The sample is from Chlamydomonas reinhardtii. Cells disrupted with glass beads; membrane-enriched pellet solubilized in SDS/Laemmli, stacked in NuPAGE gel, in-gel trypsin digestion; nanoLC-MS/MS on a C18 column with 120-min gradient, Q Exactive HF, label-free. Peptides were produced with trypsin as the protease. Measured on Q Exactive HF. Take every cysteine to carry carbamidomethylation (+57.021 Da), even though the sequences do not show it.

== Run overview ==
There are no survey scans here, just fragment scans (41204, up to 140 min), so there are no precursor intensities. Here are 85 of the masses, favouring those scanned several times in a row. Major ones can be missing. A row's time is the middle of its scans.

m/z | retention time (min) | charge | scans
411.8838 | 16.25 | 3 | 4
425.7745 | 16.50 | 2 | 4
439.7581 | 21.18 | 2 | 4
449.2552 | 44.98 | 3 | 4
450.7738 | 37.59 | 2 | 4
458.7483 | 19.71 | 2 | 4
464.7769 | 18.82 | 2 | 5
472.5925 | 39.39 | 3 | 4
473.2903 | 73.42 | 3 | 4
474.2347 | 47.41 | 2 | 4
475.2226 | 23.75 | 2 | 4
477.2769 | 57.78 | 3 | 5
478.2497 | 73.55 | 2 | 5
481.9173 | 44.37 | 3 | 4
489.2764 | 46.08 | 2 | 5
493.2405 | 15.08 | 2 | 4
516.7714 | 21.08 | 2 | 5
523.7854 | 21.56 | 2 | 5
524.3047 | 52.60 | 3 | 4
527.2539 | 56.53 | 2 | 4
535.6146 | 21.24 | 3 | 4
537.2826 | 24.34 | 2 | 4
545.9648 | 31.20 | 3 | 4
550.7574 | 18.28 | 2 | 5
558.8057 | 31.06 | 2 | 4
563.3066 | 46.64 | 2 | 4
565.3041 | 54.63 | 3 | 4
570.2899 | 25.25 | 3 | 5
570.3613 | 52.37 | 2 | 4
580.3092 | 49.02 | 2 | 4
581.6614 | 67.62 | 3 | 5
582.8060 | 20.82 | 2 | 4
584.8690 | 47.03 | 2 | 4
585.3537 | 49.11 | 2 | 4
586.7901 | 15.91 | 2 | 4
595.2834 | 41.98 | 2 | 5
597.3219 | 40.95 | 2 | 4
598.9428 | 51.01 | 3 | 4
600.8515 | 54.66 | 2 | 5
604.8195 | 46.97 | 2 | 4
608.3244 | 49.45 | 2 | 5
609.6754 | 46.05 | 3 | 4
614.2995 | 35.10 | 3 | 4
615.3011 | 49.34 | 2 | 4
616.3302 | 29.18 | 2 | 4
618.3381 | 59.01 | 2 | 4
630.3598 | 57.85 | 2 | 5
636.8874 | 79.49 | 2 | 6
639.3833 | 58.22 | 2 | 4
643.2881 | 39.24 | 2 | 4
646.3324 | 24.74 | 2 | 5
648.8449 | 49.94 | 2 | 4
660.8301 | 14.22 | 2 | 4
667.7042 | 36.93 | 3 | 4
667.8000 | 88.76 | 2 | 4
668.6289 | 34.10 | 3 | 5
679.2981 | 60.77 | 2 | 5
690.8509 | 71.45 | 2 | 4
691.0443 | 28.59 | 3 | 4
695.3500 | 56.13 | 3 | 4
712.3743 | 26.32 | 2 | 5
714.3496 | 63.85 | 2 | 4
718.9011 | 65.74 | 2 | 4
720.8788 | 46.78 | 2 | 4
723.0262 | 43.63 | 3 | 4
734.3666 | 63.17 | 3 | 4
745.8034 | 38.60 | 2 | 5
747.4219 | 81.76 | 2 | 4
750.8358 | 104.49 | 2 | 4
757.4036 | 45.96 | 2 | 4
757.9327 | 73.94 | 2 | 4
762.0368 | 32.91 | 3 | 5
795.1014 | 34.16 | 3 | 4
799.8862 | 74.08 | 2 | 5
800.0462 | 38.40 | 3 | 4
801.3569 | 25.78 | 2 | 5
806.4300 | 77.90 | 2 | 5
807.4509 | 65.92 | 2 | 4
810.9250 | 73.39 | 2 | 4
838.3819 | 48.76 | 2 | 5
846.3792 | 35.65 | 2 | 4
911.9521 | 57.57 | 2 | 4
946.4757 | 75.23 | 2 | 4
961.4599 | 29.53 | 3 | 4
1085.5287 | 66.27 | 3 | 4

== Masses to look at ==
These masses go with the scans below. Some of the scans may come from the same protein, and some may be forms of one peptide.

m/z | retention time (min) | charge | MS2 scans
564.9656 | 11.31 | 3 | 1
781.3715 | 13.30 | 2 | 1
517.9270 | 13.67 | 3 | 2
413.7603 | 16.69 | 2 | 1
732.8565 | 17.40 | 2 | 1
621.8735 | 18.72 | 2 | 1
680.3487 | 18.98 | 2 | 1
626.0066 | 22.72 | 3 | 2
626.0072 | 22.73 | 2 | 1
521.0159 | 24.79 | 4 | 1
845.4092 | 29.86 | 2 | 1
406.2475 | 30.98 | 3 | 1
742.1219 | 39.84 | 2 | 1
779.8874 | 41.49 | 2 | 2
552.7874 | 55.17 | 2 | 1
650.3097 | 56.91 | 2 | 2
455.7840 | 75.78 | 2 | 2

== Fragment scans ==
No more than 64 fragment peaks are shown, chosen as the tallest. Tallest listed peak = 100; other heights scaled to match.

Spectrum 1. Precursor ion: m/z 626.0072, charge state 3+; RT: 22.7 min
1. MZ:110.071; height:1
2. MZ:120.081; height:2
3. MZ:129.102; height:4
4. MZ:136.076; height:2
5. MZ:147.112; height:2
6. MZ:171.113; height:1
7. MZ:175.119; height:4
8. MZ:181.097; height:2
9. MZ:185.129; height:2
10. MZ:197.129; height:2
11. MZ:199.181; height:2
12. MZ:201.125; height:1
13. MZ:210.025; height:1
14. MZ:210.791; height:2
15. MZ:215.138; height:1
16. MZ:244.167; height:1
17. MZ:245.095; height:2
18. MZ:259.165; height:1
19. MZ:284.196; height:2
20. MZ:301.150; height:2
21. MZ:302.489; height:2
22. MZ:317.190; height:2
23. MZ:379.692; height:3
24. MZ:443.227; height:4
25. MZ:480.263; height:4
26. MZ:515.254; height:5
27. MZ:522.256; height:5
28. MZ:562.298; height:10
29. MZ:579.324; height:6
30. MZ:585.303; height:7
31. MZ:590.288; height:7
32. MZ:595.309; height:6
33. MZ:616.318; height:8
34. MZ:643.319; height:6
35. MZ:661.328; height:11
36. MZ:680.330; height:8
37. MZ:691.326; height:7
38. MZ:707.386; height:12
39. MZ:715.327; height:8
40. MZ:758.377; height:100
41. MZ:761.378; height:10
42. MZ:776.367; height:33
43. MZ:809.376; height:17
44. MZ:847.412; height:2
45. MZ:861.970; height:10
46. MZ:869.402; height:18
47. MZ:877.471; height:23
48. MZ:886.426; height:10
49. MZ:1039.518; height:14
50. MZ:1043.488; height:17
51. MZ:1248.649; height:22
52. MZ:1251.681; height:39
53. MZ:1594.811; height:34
Assigned peaks: y1 (175.119); y3 (317.190); y6 (590.288); y7 (661.328); y8 (758.377); y8^2 (379.692); y9 (886.426); b2 (185.129); b5 (480.263); b6 (579.324); b7 (707.386); y7-H2O (643.319); y9-NH3 (869.402); y11-NH3 (1039.518); internal LGL (284.196); H immonium (110.071)
Best match: ALHSAVQLGLQPASGEAAR (0.99)
Protein: Uncharacterized protein (CHLRE_12g495500v5, A0A2K3D205)

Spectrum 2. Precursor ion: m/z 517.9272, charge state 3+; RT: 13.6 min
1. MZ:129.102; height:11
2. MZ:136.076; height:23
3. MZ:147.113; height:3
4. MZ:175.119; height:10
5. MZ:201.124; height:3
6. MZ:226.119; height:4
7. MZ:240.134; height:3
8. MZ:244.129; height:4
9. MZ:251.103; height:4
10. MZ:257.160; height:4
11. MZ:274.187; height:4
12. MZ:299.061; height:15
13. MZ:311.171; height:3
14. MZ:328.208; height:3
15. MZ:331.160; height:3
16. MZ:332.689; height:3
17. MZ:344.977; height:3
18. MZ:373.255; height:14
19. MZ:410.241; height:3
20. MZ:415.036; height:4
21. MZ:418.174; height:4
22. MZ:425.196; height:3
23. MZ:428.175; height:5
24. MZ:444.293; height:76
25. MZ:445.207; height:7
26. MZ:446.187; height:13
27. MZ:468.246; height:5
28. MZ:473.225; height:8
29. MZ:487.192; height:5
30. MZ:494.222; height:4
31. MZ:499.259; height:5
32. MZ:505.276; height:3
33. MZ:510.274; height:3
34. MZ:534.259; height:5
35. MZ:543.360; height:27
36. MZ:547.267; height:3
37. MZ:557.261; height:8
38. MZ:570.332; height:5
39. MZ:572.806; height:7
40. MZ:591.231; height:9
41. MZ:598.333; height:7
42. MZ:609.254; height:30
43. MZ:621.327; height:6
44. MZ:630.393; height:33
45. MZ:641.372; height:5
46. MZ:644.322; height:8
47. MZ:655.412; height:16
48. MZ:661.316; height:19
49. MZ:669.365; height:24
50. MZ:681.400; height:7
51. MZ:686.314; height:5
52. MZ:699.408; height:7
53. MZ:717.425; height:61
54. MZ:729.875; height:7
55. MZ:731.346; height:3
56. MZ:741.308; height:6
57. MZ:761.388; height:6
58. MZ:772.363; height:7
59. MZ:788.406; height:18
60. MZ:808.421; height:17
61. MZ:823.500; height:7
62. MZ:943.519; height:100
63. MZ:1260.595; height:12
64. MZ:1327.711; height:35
Assigned peaks: y1 (175.119); y2 (274.187); y3 (373.255); y4 (444.293); y5 (543.360); y6 (630.393); y7 (717.425); y9 (943.519); b2 (251.103); b4 (494.222); b5 (609.254); b7^2 (418.174); y2-NH3 (257.160); y7-H2O (699.408); internal DK (244.129); internal SDK (331.160); internal SDKD (446.187); Y immonium (136.076)
Best match: YSDKDPESSVAVVR (0.99)
Protein: RRM domain-containing protein (CHLRE_02g101950v5, A0A2K3E2C0)

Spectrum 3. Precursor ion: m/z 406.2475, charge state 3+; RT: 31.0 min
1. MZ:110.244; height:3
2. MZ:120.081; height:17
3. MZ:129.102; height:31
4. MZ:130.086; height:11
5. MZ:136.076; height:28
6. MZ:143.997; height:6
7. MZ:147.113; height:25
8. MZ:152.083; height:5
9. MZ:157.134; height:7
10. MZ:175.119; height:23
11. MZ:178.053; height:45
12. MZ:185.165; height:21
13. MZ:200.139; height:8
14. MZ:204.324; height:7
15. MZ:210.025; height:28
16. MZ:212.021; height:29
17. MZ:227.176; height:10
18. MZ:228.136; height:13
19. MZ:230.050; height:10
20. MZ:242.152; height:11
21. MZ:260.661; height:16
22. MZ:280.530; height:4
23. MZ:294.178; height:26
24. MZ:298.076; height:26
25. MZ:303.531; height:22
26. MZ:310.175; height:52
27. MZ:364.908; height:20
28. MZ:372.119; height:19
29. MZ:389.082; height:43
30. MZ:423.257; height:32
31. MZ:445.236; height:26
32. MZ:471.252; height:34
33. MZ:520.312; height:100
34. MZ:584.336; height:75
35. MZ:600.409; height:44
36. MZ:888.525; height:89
Assigned peaks: y1 (147.113); y2 (310.175); y3 (423.257); y4 (520.312); y4^2 (260.661); b2 (228.136); b4 (471.252); b5 (584.336); y1-H2O (129.102); y1-NH3 (130.086); a2 (200.139); internal LI (227.176); Y immonium (136.076)
Best match: INDKLIPLYK (0.99)
Protein: DNA-directed RNA polymerase subunit (rpoC1, A0A218N8D6)

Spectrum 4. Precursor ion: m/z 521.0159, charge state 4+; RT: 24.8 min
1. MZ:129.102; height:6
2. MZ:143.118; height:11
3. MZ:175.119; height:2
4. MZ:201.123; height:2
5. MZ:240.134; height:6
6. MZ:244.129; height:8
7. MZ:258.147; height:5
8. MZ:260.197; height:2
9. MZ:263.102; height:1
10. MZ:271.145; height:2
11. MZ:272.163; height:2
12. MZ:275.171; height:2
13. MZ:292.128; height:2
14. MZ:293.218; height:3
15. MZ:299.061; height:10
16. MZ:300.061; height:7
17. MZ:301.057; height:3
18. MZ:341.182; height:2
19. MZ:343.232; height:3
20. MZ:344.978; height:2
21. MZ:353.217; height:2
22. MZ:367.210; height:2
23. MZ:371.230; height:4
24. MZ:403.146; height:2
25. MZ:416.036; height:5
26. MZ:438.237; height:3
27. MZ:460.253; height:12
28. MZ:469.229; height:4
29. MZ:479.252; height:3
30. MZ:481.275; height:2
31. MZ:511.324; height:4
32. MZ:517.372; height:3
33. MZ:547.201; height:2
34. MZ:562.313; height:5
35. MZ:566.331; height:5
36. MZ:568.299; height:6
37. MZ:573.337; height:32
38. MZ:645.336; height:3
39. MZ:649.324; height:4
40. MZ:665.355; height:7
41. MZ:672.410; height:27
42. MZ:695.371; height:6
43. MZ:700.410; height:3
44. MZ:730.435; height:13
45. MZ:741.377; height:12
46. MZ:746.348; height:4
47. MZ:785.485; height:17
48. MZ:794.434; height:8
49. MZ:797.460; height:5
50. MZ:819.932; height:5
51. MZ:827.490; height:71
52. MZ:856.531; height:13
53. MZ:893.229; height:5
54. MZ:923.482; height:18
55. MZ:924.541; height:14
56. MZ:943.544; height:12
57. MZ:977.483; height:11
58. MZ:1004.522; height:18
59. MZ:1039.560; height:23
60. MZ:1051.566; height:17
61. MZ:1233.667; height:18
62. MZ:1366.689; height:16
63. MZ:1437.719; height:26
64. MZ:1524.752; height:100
Assigned peaks: y2 (275.171); y3 (438.237); y4 (566.331); y5 (695.371); y6 (794.434); y7 (923.482); y8 (1051.566); y11 (1366.689); y12 (1437.719); y13 (1524.752); y1-H2O (129.102); y2-NH3 (258.147); y10-H2O (1233.667); a2 (143.118); a3 (272.163); internal SADE (403.146)
Best match: GLEGSLSADEAKEVEKYQK (0.99)
Protein: Uncharacterized protein (CHLRE_07g338050v5, A8JCE9)

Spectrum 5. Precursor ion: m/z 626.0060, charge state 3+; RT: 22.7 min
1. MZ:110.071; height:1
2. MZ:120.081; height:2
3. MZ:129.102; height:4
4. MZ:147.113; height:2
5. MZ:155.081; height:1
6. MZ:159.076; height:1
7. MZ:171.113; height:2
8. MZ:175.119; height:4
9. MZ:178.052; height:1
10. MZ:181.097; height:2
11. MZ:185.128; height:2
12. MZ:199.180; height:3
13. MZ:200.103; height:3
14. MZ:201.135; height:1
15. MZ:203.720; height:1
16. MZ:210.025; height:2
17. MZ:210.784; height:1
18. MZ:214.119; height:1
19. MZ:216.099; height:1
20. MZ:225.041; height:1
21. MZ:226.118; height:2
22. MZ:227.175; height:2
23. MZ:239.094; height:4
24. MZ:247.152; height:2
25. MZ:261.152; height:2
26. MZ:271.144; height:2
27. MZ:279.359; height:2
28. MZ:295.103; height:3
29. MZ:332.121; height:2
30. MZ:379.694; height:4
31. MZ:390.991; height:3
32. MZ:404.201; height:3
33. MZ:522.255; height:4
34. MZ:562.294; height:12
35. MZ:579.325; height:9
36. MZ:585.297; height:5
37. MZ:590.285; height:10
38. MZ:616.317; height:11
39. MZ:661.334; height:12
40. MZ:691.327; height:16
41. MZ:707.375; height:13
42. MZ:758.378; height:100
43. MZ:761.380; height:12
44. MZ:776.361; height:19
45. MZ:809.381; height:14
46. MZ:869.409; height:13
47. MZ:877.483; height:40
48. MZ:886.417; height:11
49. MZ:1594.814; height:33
Same precursor as scan 1 and at about the same time. The peaks in common include that scan's b2, b6, b7, y1, y6, y7, y8 and y8^2.
Assigned peaks: y1 (175.119); y6 (590.285); y7 (661.334); y8 (758.378); y8^2 (379.694); b2 (185.128); b6 (579.325); b7 (707.375); b9 (877.483); y9-NH3 (869.409); internal SA (159.076); internal AV (171.113); internal ASG (216.099); internal QP (226.118); H immonium (110.071)
Best match: ALHSAVQLGLQPASGEAAR (0.90)
Protein: Uncharacterized protein (CHLRE_12g495500v5, A0A2K3D205)

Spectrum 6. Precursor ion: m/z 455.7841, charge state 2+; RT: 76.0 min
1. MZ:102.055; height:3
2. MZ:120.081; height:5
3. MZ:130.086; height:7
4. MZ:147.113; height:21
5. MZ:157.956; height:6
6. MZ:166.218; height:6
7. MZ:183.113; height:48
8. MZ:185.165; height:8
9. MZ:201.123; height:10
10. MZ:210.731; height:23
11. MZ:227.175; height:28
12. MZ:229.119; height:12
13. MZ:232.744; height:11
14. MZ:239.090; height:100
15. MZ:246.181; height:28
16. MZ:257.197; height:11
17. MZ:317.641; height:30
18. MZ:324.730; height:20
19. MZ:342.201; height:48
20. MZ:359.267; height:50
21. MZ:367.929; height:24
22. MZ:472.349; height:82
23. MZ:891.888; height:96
Assigned peaks: y1 (147.113); y2 (246.181); y3 (359.267); y4 (472.349); y1-NH3 (130.086); a2 (183.113); internal DLL (342.201)
Best match: (pyro)-QVDLLLVK (0.99)
Protein: Uncharacterized protein (CHLRE_17g734500v5, A8IW47)

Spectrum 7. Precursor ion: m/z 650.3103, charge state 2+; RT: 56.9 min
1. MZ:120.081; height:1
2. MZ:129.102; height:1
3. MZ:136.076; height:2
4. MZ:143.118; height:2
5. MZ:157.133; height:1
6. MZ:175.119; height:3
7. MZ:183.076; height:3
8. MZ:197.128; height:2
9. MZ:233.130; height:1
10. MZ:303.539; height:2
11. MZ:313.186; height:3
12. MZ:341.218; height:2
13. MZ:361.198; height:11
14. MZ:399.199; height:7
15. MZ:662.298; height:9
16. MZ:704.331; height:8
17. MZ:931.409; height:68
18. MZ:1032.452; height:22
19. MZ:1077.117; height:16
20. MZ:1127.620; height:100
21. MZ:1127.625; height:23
Assigned peaks: y1 (175.119); y2 (361.198); y4 (662.298); y7 (931.409); y8 (1032.452); a2 (143.118)
Best match: GLPTGPDWDWR (0.99)
Protein: RRM domain-containing protein (CHLRE_02g101950v5, A0A2K3E2C0)

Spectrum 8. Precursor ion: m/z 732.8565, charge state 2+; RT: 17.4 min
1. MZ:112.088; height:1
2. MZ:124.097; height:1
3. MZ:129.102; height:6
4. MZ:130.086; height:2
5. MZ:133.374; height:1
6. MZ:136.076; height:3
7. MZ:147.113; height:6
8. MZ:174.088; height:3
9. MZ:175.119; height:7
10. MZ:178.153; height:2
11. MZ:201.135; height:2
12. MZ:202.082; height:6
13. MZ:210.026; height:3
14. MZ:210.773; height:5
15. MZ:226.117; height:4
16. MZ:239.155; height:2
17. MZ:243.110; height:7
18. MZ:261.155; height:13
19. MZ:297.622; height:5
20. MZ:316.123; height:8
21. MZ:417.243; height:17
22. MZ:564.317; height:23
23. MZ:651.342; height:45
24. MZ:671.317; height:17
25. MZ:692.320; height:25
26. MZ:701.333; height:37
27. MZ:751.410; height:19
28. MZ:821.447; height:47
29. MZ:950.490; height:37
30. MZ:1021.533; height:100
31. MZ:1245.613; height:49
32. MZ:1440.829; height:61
Assigned peaks: y1 (147.113); y2 (261.155); y4 (417.243); y5 (564.317); y6 (651.342); y8 (821.447); y9 (950.490); y10 (1021.533); b2 (202.082); b3 (316.123); y1-H2O (129.102); y1-NH3 (130.086); y12-H2O (1245.613); a2 (174.088); internal NQ (243.110)
Best match: NSNQAEAVSFGVNK (0.99)
Protein: DNA-directed RNA polymerase subunit (rpoC1, A0A218N8D6)

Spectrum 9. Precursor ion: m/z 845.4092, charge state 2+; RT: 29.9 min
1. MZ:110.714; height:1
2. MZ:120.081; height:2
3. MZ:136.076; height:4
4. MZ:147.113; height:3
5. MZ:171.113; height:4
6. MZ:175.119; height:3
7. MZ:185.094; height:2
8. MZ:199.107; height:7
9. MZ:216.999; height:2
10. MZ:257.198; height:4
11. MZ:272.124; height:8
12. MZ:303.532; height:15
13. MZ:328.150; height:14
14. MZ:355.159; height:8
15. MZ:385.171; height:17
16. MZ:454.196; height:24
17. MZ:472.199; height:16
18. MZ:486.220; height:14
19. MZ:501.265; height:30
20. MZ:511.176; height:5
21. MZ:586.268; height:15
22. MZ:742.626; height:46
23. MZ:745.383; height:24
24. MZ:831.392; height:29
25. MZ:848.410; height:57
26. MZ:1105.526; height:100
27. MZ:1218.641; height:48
Assigned peaks: y1 (147.113); y10 (1105.526); y11 (1218.641); b2 (199.107); b3 (328.150); b4 (385.171); b5 (472.199); b5-H2O (454.196); a2 (171.113)
Best match: (fo)-GLEGSLSADEAKEVEK (0.40); alternatively other (0.60)
Protein: Uncharacterized protein (CHLRE_07g338050v5, A8JCE9), if the peptide is right

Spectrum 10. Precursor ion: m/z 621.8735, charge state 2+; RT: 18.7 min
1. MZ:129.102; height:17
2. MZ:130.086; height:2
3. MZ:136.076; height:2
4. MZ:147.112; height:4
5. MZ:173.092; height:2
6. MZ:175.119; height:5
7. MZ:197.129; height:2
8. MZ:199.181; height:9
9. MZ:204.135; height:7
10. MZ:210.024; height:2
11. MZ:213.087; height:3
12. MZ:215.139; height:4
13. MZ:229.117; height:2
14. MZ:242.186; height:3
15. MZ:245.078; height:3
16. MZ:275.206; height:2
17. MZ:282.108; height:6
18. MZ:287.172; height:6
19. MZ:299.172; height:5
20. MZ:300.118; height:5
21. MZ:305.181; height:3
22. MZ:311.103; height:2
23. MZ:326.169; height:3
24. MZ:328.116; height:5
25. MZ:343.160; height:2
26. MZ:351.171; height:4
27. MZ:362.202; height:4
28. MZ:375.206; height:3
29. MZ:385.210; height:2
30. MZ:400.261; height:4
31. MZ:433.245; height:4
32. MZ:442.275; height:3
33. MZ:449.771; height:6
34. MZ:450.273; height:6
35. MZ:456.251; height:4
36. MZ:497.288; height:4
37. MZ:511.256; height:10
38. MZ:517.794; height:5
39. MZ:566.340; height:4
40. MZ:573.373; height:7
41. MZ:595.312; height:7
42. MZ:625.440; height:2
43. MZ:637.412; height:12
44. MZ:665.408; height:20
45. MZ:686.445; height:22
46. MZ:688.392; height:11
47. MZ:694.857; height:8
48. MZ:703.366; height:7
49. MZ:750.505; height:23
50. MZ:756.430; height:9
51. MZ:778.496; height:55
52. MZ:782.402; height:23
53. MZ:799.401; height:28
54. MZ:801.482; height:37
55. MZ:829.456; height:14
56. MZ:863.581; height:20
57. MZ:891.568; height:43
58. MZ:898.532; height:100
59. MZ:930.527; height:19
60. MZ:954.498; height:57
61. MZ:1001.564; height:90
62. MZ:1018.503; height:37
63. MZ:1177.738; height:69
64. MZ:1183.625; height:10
Assigned peaks: y1 (147.112); y3 (305.181); y4 (433.245); y7 (688.392); y8 (801.482); y9 (930.527); y10 (1001.564); b2 (242.186); y1-H2O (129.102); y1-NH3 (130.086); y3-H2O (287.172); internal AELA (385.210)
Best match: LKAELAALQSAK (0.99)
Protein: CR008 protein (CHLRE_03g169900v5, Q84X79)

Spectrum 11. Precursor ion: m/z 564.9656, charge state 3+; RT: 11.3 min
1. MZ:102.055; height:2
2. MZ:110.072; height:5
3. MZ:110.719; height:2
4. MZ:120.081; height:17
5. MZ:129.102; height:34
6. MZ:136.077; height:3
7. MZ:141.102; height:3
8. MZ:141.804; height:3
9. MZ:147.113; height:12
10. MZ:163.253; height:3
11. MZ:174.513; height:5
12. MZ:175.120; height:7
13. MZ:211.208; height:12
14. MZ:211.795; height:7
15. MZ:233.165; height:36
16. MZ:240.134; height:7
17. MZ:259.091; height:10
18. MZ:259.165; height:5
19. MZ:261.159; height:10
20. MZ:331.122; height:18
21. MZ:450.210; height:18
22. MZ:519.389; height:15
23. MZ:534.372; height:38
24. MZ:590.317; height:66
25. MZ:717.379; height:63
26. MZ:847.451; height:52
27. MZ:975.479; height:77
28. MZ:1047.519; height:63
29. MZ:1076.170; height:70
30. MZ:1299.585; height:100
Assigned peaks: y1 (147.113); y5 (590.317); y7 (847.451); y9 (1047.519); b2 (261.159); b4^2 (259.165); b6 (717.379); b8 (975.479); y1-H2O (129.102); a2 (233.165); internal EE (259.091); internal SNE (331.122); E immonium (102.055); F immonium (120.081)
Best match: FIKQEAEEKSNEIK (0.99)
Protein: Uncharacterized protein (CHLRE_17g734500v5, A8IW47)

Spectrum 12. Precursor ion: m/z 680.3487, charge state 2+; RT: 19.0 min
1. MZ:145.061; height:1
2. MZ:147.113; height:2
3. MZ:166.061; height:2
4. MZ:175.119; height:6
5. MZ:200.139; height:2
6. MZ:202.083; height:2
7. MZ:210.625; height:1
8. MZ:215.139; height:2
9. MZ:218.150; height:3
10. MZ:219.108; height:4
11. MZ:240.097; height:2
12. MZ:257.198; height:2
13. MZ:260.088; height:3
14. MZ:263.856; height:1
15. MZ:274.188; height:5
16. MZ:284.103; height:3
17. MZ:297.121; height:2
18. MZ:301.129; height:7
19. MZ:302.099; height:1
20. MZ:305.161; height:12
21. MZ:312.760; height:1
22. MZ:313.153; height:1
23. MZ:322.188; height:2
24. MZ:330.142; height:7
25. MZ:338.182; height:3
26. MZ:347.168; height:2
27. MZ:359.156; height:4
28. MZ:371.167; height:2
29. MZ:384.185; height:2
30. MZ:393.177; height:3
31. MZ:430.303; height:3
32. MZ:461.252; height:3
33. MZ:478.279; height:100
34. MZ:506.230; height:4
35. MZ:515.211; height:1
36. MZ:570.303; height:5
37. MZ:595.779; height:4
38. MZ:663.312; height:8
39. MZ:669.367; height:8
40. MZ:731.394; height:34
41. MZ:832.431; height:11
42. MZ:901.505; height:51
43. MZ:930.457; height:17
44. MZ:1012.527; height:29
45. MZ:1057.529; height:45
Assigned peaks: y1 (147.113); y2 (218.150); y4 (430.303); y7 (731.394); y9 (901.505); b2 (145.061); b3 (202.083); b4 (330.142); y2-H2O (200.139); y10-NH3 (1012.527); y11-H2O^2 (570.303); internal GED (302.099); internal GGQQ (371.167)
Best match: SGGQQGLGEDVLAK with an M+1 precursor (0.99)
Protein: CR008 protein (CHLRE_03g169900v5, Q84X79)

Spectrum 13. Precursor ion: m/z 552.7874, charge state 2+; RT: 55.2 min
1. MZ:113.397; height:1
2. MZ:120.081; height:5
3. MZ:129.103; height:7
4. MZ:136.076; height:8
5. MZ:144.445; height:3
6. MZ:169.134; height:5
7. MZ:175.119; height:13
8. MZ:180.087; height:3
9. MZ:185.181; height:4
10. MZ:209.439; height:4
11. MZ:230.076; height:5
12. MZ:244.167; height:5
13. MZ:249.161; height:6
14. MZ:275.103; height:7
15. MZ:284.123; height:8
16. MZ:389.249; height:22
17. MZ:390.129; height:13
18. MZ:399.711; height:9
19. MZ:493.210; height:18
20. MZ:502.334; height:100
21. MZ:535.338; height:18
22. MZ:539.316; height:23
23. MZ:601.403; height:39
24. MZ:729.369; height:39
Assigned peaks: y1 (175.119); y3 (389.249); y4 (502.334); y5 (601.403); b2 (275.103); b3 (390.129); internal DN (230.076); Y immonium (136.076)
Best match: (pyro)-QYDNVLTLR (0.99)
Protein: NAD-dependent epimerase/dehydratase (EZY22, A2PZD2)

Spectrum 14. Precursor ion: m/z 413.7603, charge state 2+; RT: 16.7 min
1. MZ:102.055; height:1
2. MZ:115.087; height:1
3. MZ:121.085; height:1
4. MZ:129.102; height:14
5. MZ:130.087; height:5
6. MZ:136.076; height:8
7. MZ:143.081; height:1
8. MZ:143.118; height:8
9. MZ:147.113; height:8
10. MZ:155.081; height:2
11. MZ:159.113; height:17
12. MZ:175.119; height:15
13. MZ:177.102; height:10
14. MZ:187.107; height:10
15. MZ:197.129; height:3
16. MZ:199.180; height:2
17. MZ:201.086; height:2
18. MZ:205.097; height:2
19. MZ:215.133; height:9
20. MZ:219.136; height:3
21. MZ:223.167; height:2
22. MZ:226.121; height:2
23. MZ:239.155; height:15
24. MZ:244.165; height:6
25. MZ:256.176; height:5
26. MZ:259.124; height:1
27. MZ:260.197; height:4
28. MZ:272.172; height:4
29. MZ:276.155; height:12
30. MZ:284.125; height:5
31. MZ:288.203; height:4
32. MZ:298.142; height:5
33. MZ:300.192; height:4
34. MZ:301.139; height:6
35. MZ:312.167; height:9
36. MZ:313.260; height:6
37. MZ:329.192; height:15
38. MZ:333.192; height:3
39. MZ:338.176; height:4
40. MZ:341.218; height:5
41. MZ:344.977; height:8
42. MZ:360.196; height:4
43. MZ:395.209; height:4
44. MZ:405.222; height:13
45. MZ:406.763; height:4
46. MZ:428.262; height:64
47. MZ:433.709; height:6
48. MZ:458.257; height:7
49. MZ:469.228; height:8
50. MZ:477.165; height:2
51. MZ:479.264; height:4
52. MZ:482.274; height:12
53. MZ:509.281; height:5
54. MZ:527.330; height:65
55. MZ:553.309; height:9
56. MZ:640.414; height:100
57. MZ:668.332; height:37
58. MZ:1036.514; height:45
Assigned peaks: y1 (175.119); y2 (272.172); y3 (329.192); y4 (428.262); y5 (527.330); y6 (640.414); b2 (187.107); b3 (300.192); y3-NH3 (312.167); a2 (159.113); internal GP (155.081)
Best match: SVIVVGPR (0.99)
Protein: DNA-directed RNA polymerase subunit (rpoC1, A0A218N8D6)

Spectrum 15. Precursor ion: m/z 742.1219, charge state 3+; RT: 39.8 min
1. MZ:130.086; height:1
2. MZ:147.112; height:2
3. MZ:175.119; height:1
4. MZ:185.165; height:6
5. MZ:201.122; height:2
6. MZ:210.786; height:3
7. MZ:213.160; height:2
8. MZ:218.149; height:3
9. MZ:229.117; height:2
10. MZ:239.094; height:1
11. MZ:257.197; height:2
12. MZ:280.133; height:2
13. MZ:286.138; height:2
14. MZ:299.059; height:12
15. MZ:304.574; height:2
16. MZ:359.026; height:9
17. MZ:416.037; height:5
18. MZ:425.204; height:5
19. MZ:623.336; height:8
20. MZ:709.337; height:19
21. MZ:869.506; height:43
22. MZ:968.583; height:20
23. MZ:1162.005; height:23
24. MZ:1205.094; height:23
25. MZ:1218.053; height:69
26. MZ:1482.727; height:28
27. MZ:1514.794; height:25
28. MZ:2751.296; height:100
Assigned peaks: nothing assigned
Best match: no reliable match

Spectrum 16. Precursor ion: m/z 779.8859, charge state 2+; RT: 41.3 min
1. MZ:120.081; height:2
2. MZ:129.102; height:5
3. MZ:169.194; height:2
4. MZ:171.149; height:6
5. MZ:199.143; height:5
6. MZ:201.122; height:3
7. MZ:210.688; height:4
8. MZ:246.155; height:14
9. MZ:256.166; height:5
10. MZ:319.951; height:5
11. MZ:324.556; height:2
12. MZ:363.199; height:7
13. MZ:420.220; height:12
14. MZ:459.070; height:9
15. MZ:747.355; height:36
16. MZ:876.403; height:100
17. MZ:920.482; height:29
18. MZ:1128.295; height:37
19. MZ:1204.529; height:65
Assigned peaks: y2 (246.155); y7 (747.355); y8 (876.403); y11 (1204.529); b2 (199.143); b3 (256.166); a2 (171.149)
Best match: VVGVDNVESAVEDAR (0.90)
Protein: RRM domain-containing protein (CHLRE_02g101950v5, A0A2K3E2C0)

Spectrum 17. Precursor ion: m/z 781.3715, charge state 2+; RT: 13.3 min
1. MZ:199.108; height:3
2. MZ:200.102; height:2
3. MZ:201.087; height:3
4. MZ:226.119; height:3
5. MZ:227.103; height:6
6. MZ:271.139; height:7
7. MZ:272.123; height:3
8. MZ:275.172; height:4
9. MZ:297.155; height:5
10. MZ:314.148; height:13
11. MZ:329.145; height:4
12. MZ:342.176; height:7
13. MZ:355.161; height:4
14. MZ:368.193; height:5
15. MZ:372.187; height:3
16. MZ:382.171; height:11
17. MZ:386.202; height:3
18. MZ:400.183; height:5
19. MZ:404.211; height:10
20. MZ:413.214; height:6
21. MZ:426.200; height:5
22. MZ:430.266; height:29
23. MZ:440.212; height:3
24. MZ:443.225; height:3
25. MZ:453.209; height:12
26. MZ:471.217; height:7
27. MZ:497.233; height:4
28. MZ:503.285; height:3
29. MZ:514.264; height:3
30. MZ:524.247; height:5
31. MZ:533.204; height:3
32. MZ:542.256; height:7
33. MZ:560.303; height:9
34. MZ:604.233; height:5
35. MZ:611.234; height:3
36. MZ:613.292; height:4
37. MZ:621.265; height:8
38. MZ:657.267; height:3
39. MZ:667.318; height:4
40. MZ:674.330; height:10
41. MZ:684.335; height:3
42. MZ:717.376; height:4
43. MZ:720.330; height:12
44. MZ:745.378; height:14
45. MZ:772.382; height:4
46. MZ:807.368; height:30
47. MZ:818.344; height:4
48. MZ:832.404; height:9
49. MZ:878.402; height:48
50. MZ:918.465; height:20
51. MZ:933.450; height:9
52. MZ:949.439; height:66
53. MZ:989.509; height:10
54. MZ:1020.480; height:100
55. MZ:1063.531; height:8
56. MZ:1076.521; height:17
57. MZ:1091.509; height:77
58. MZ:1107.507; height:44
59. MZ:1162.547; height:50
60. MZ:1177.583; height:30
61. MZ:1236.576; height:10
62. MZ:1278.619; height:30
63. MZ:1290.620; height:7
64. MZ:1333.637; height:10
Assigned peaks: y3 (275.172); y4 (404.211); y5 (503.285); y6 (560.303); y7 (720.330); y8 (807.368); y9 (878.402); y10 (949.439); y11 (1020.480); y12 (1091.509); y13 (1162.547); y15 (1290.620); b2 (201.087); b3 (272.123); b4 (329.145); b5 (400.183); b6 (471.217); b7 (542.256); b8 (613.292); b9 (684.335); y4-H2O (386.202); b5-H2O (382.171); b6-H2O (453.209); b7-H2O (524.247); a5 (372.187); a6 (443.225); a7 (514.264); internal AAG (200.102); internal AAGA (271.139)
Best match: EAAGAAAAAASCGVEAGK (0.90)
Protein: RRM domain-containing protein (CHLRE_02g101950v5, A0A2K3E2C0)

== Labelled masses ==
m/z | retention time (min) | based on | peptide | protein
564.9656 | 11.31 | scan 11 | FIKQEAEEKSNEIK | Uncharacterized protein (A8IW47)
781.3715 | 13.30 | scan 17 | EAAGAAAAAASCGVEAGK | RRM domain-containing protein (A0A2K3E2C0)
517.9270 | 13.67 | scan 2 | YSDKDPESSVAVVR | RRM domain-containing protein (A0A2K3E2C0)
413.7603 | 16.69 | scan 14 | SVIVVGPR | rpoC1
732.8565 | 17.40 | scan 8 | NSNQAEAVSFGVNK | rpoC1
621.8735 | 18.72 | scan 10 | LKAELAALQSAK | CR008 protein (Q84X79)
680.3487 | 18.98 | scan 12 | SGGQQGLGEDVLAK with an M+1 precursor | CR008 protein (Q84X79)
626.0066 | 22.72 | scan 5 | ALHSAVQLGLQPASGEAAR | Uncharacterized protein (A0A2K3D205)
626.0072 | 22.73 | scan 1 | ALHSAVQLGLQPASGEAAR | Uncharacterized protein (A0A2K3D205)
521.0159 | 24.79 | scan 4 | GLEGSLSADEAKEVEKYQK | Uncharacterized protein (A8JCE9)
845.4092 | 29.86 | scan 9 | (fo)-GLEGSLSADEAKEVEK (only a guess) | Uncharacterized protein (A8JCE9), if the peptide is right
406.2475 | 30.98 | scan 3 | INDKLIPLYK | rpoC1
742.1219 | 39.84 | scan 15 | unknown | -
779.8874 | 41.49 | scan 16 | VVGVDNVESAVEDAR | RRM domain-containing protein (A0A2K3E2C0)
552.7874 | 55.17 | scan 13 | (pyro)-QYDNVLTLR | EZY22
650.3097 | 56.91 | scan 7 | GLPTGPDWDWR | RRM domain-containing protein (A0A2K3E2C0)
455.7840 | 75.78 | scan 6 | (pyro)-QVDLLLVK | Uncharacterized protein (A8IW47)

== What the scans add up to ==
- Scans 2, 7, 16 and 17: 4 peptides of RRM domain-containing protein (CHLRE_02g101950v5, A0A2K3E2C0). These scans cover residues 67-77, 95-108, 460-477 and 652-666 of its 824 residues.
- Scans 3, 8 and 14: 3 peptides of DNA-directed RNA polymerase subunit (rpoC1, A0A218N8D6). These scans cover residues 513-526, 1240-1249 and 1544-1551 of its 1932 residues.
- Scans 6 and 11: 2 peptides of Uncharacterized protein (CHLRE_17g734500v5, A8IW47). These scans cover residues 16-29 and 136-143 of its 232 residues.
- Scans 10 and 12: 2 peptides of CR008 protein (CHLRE_03g169900v5, Q84X79). These scans cover residues 30-43 and 54-65 of its 300 residues.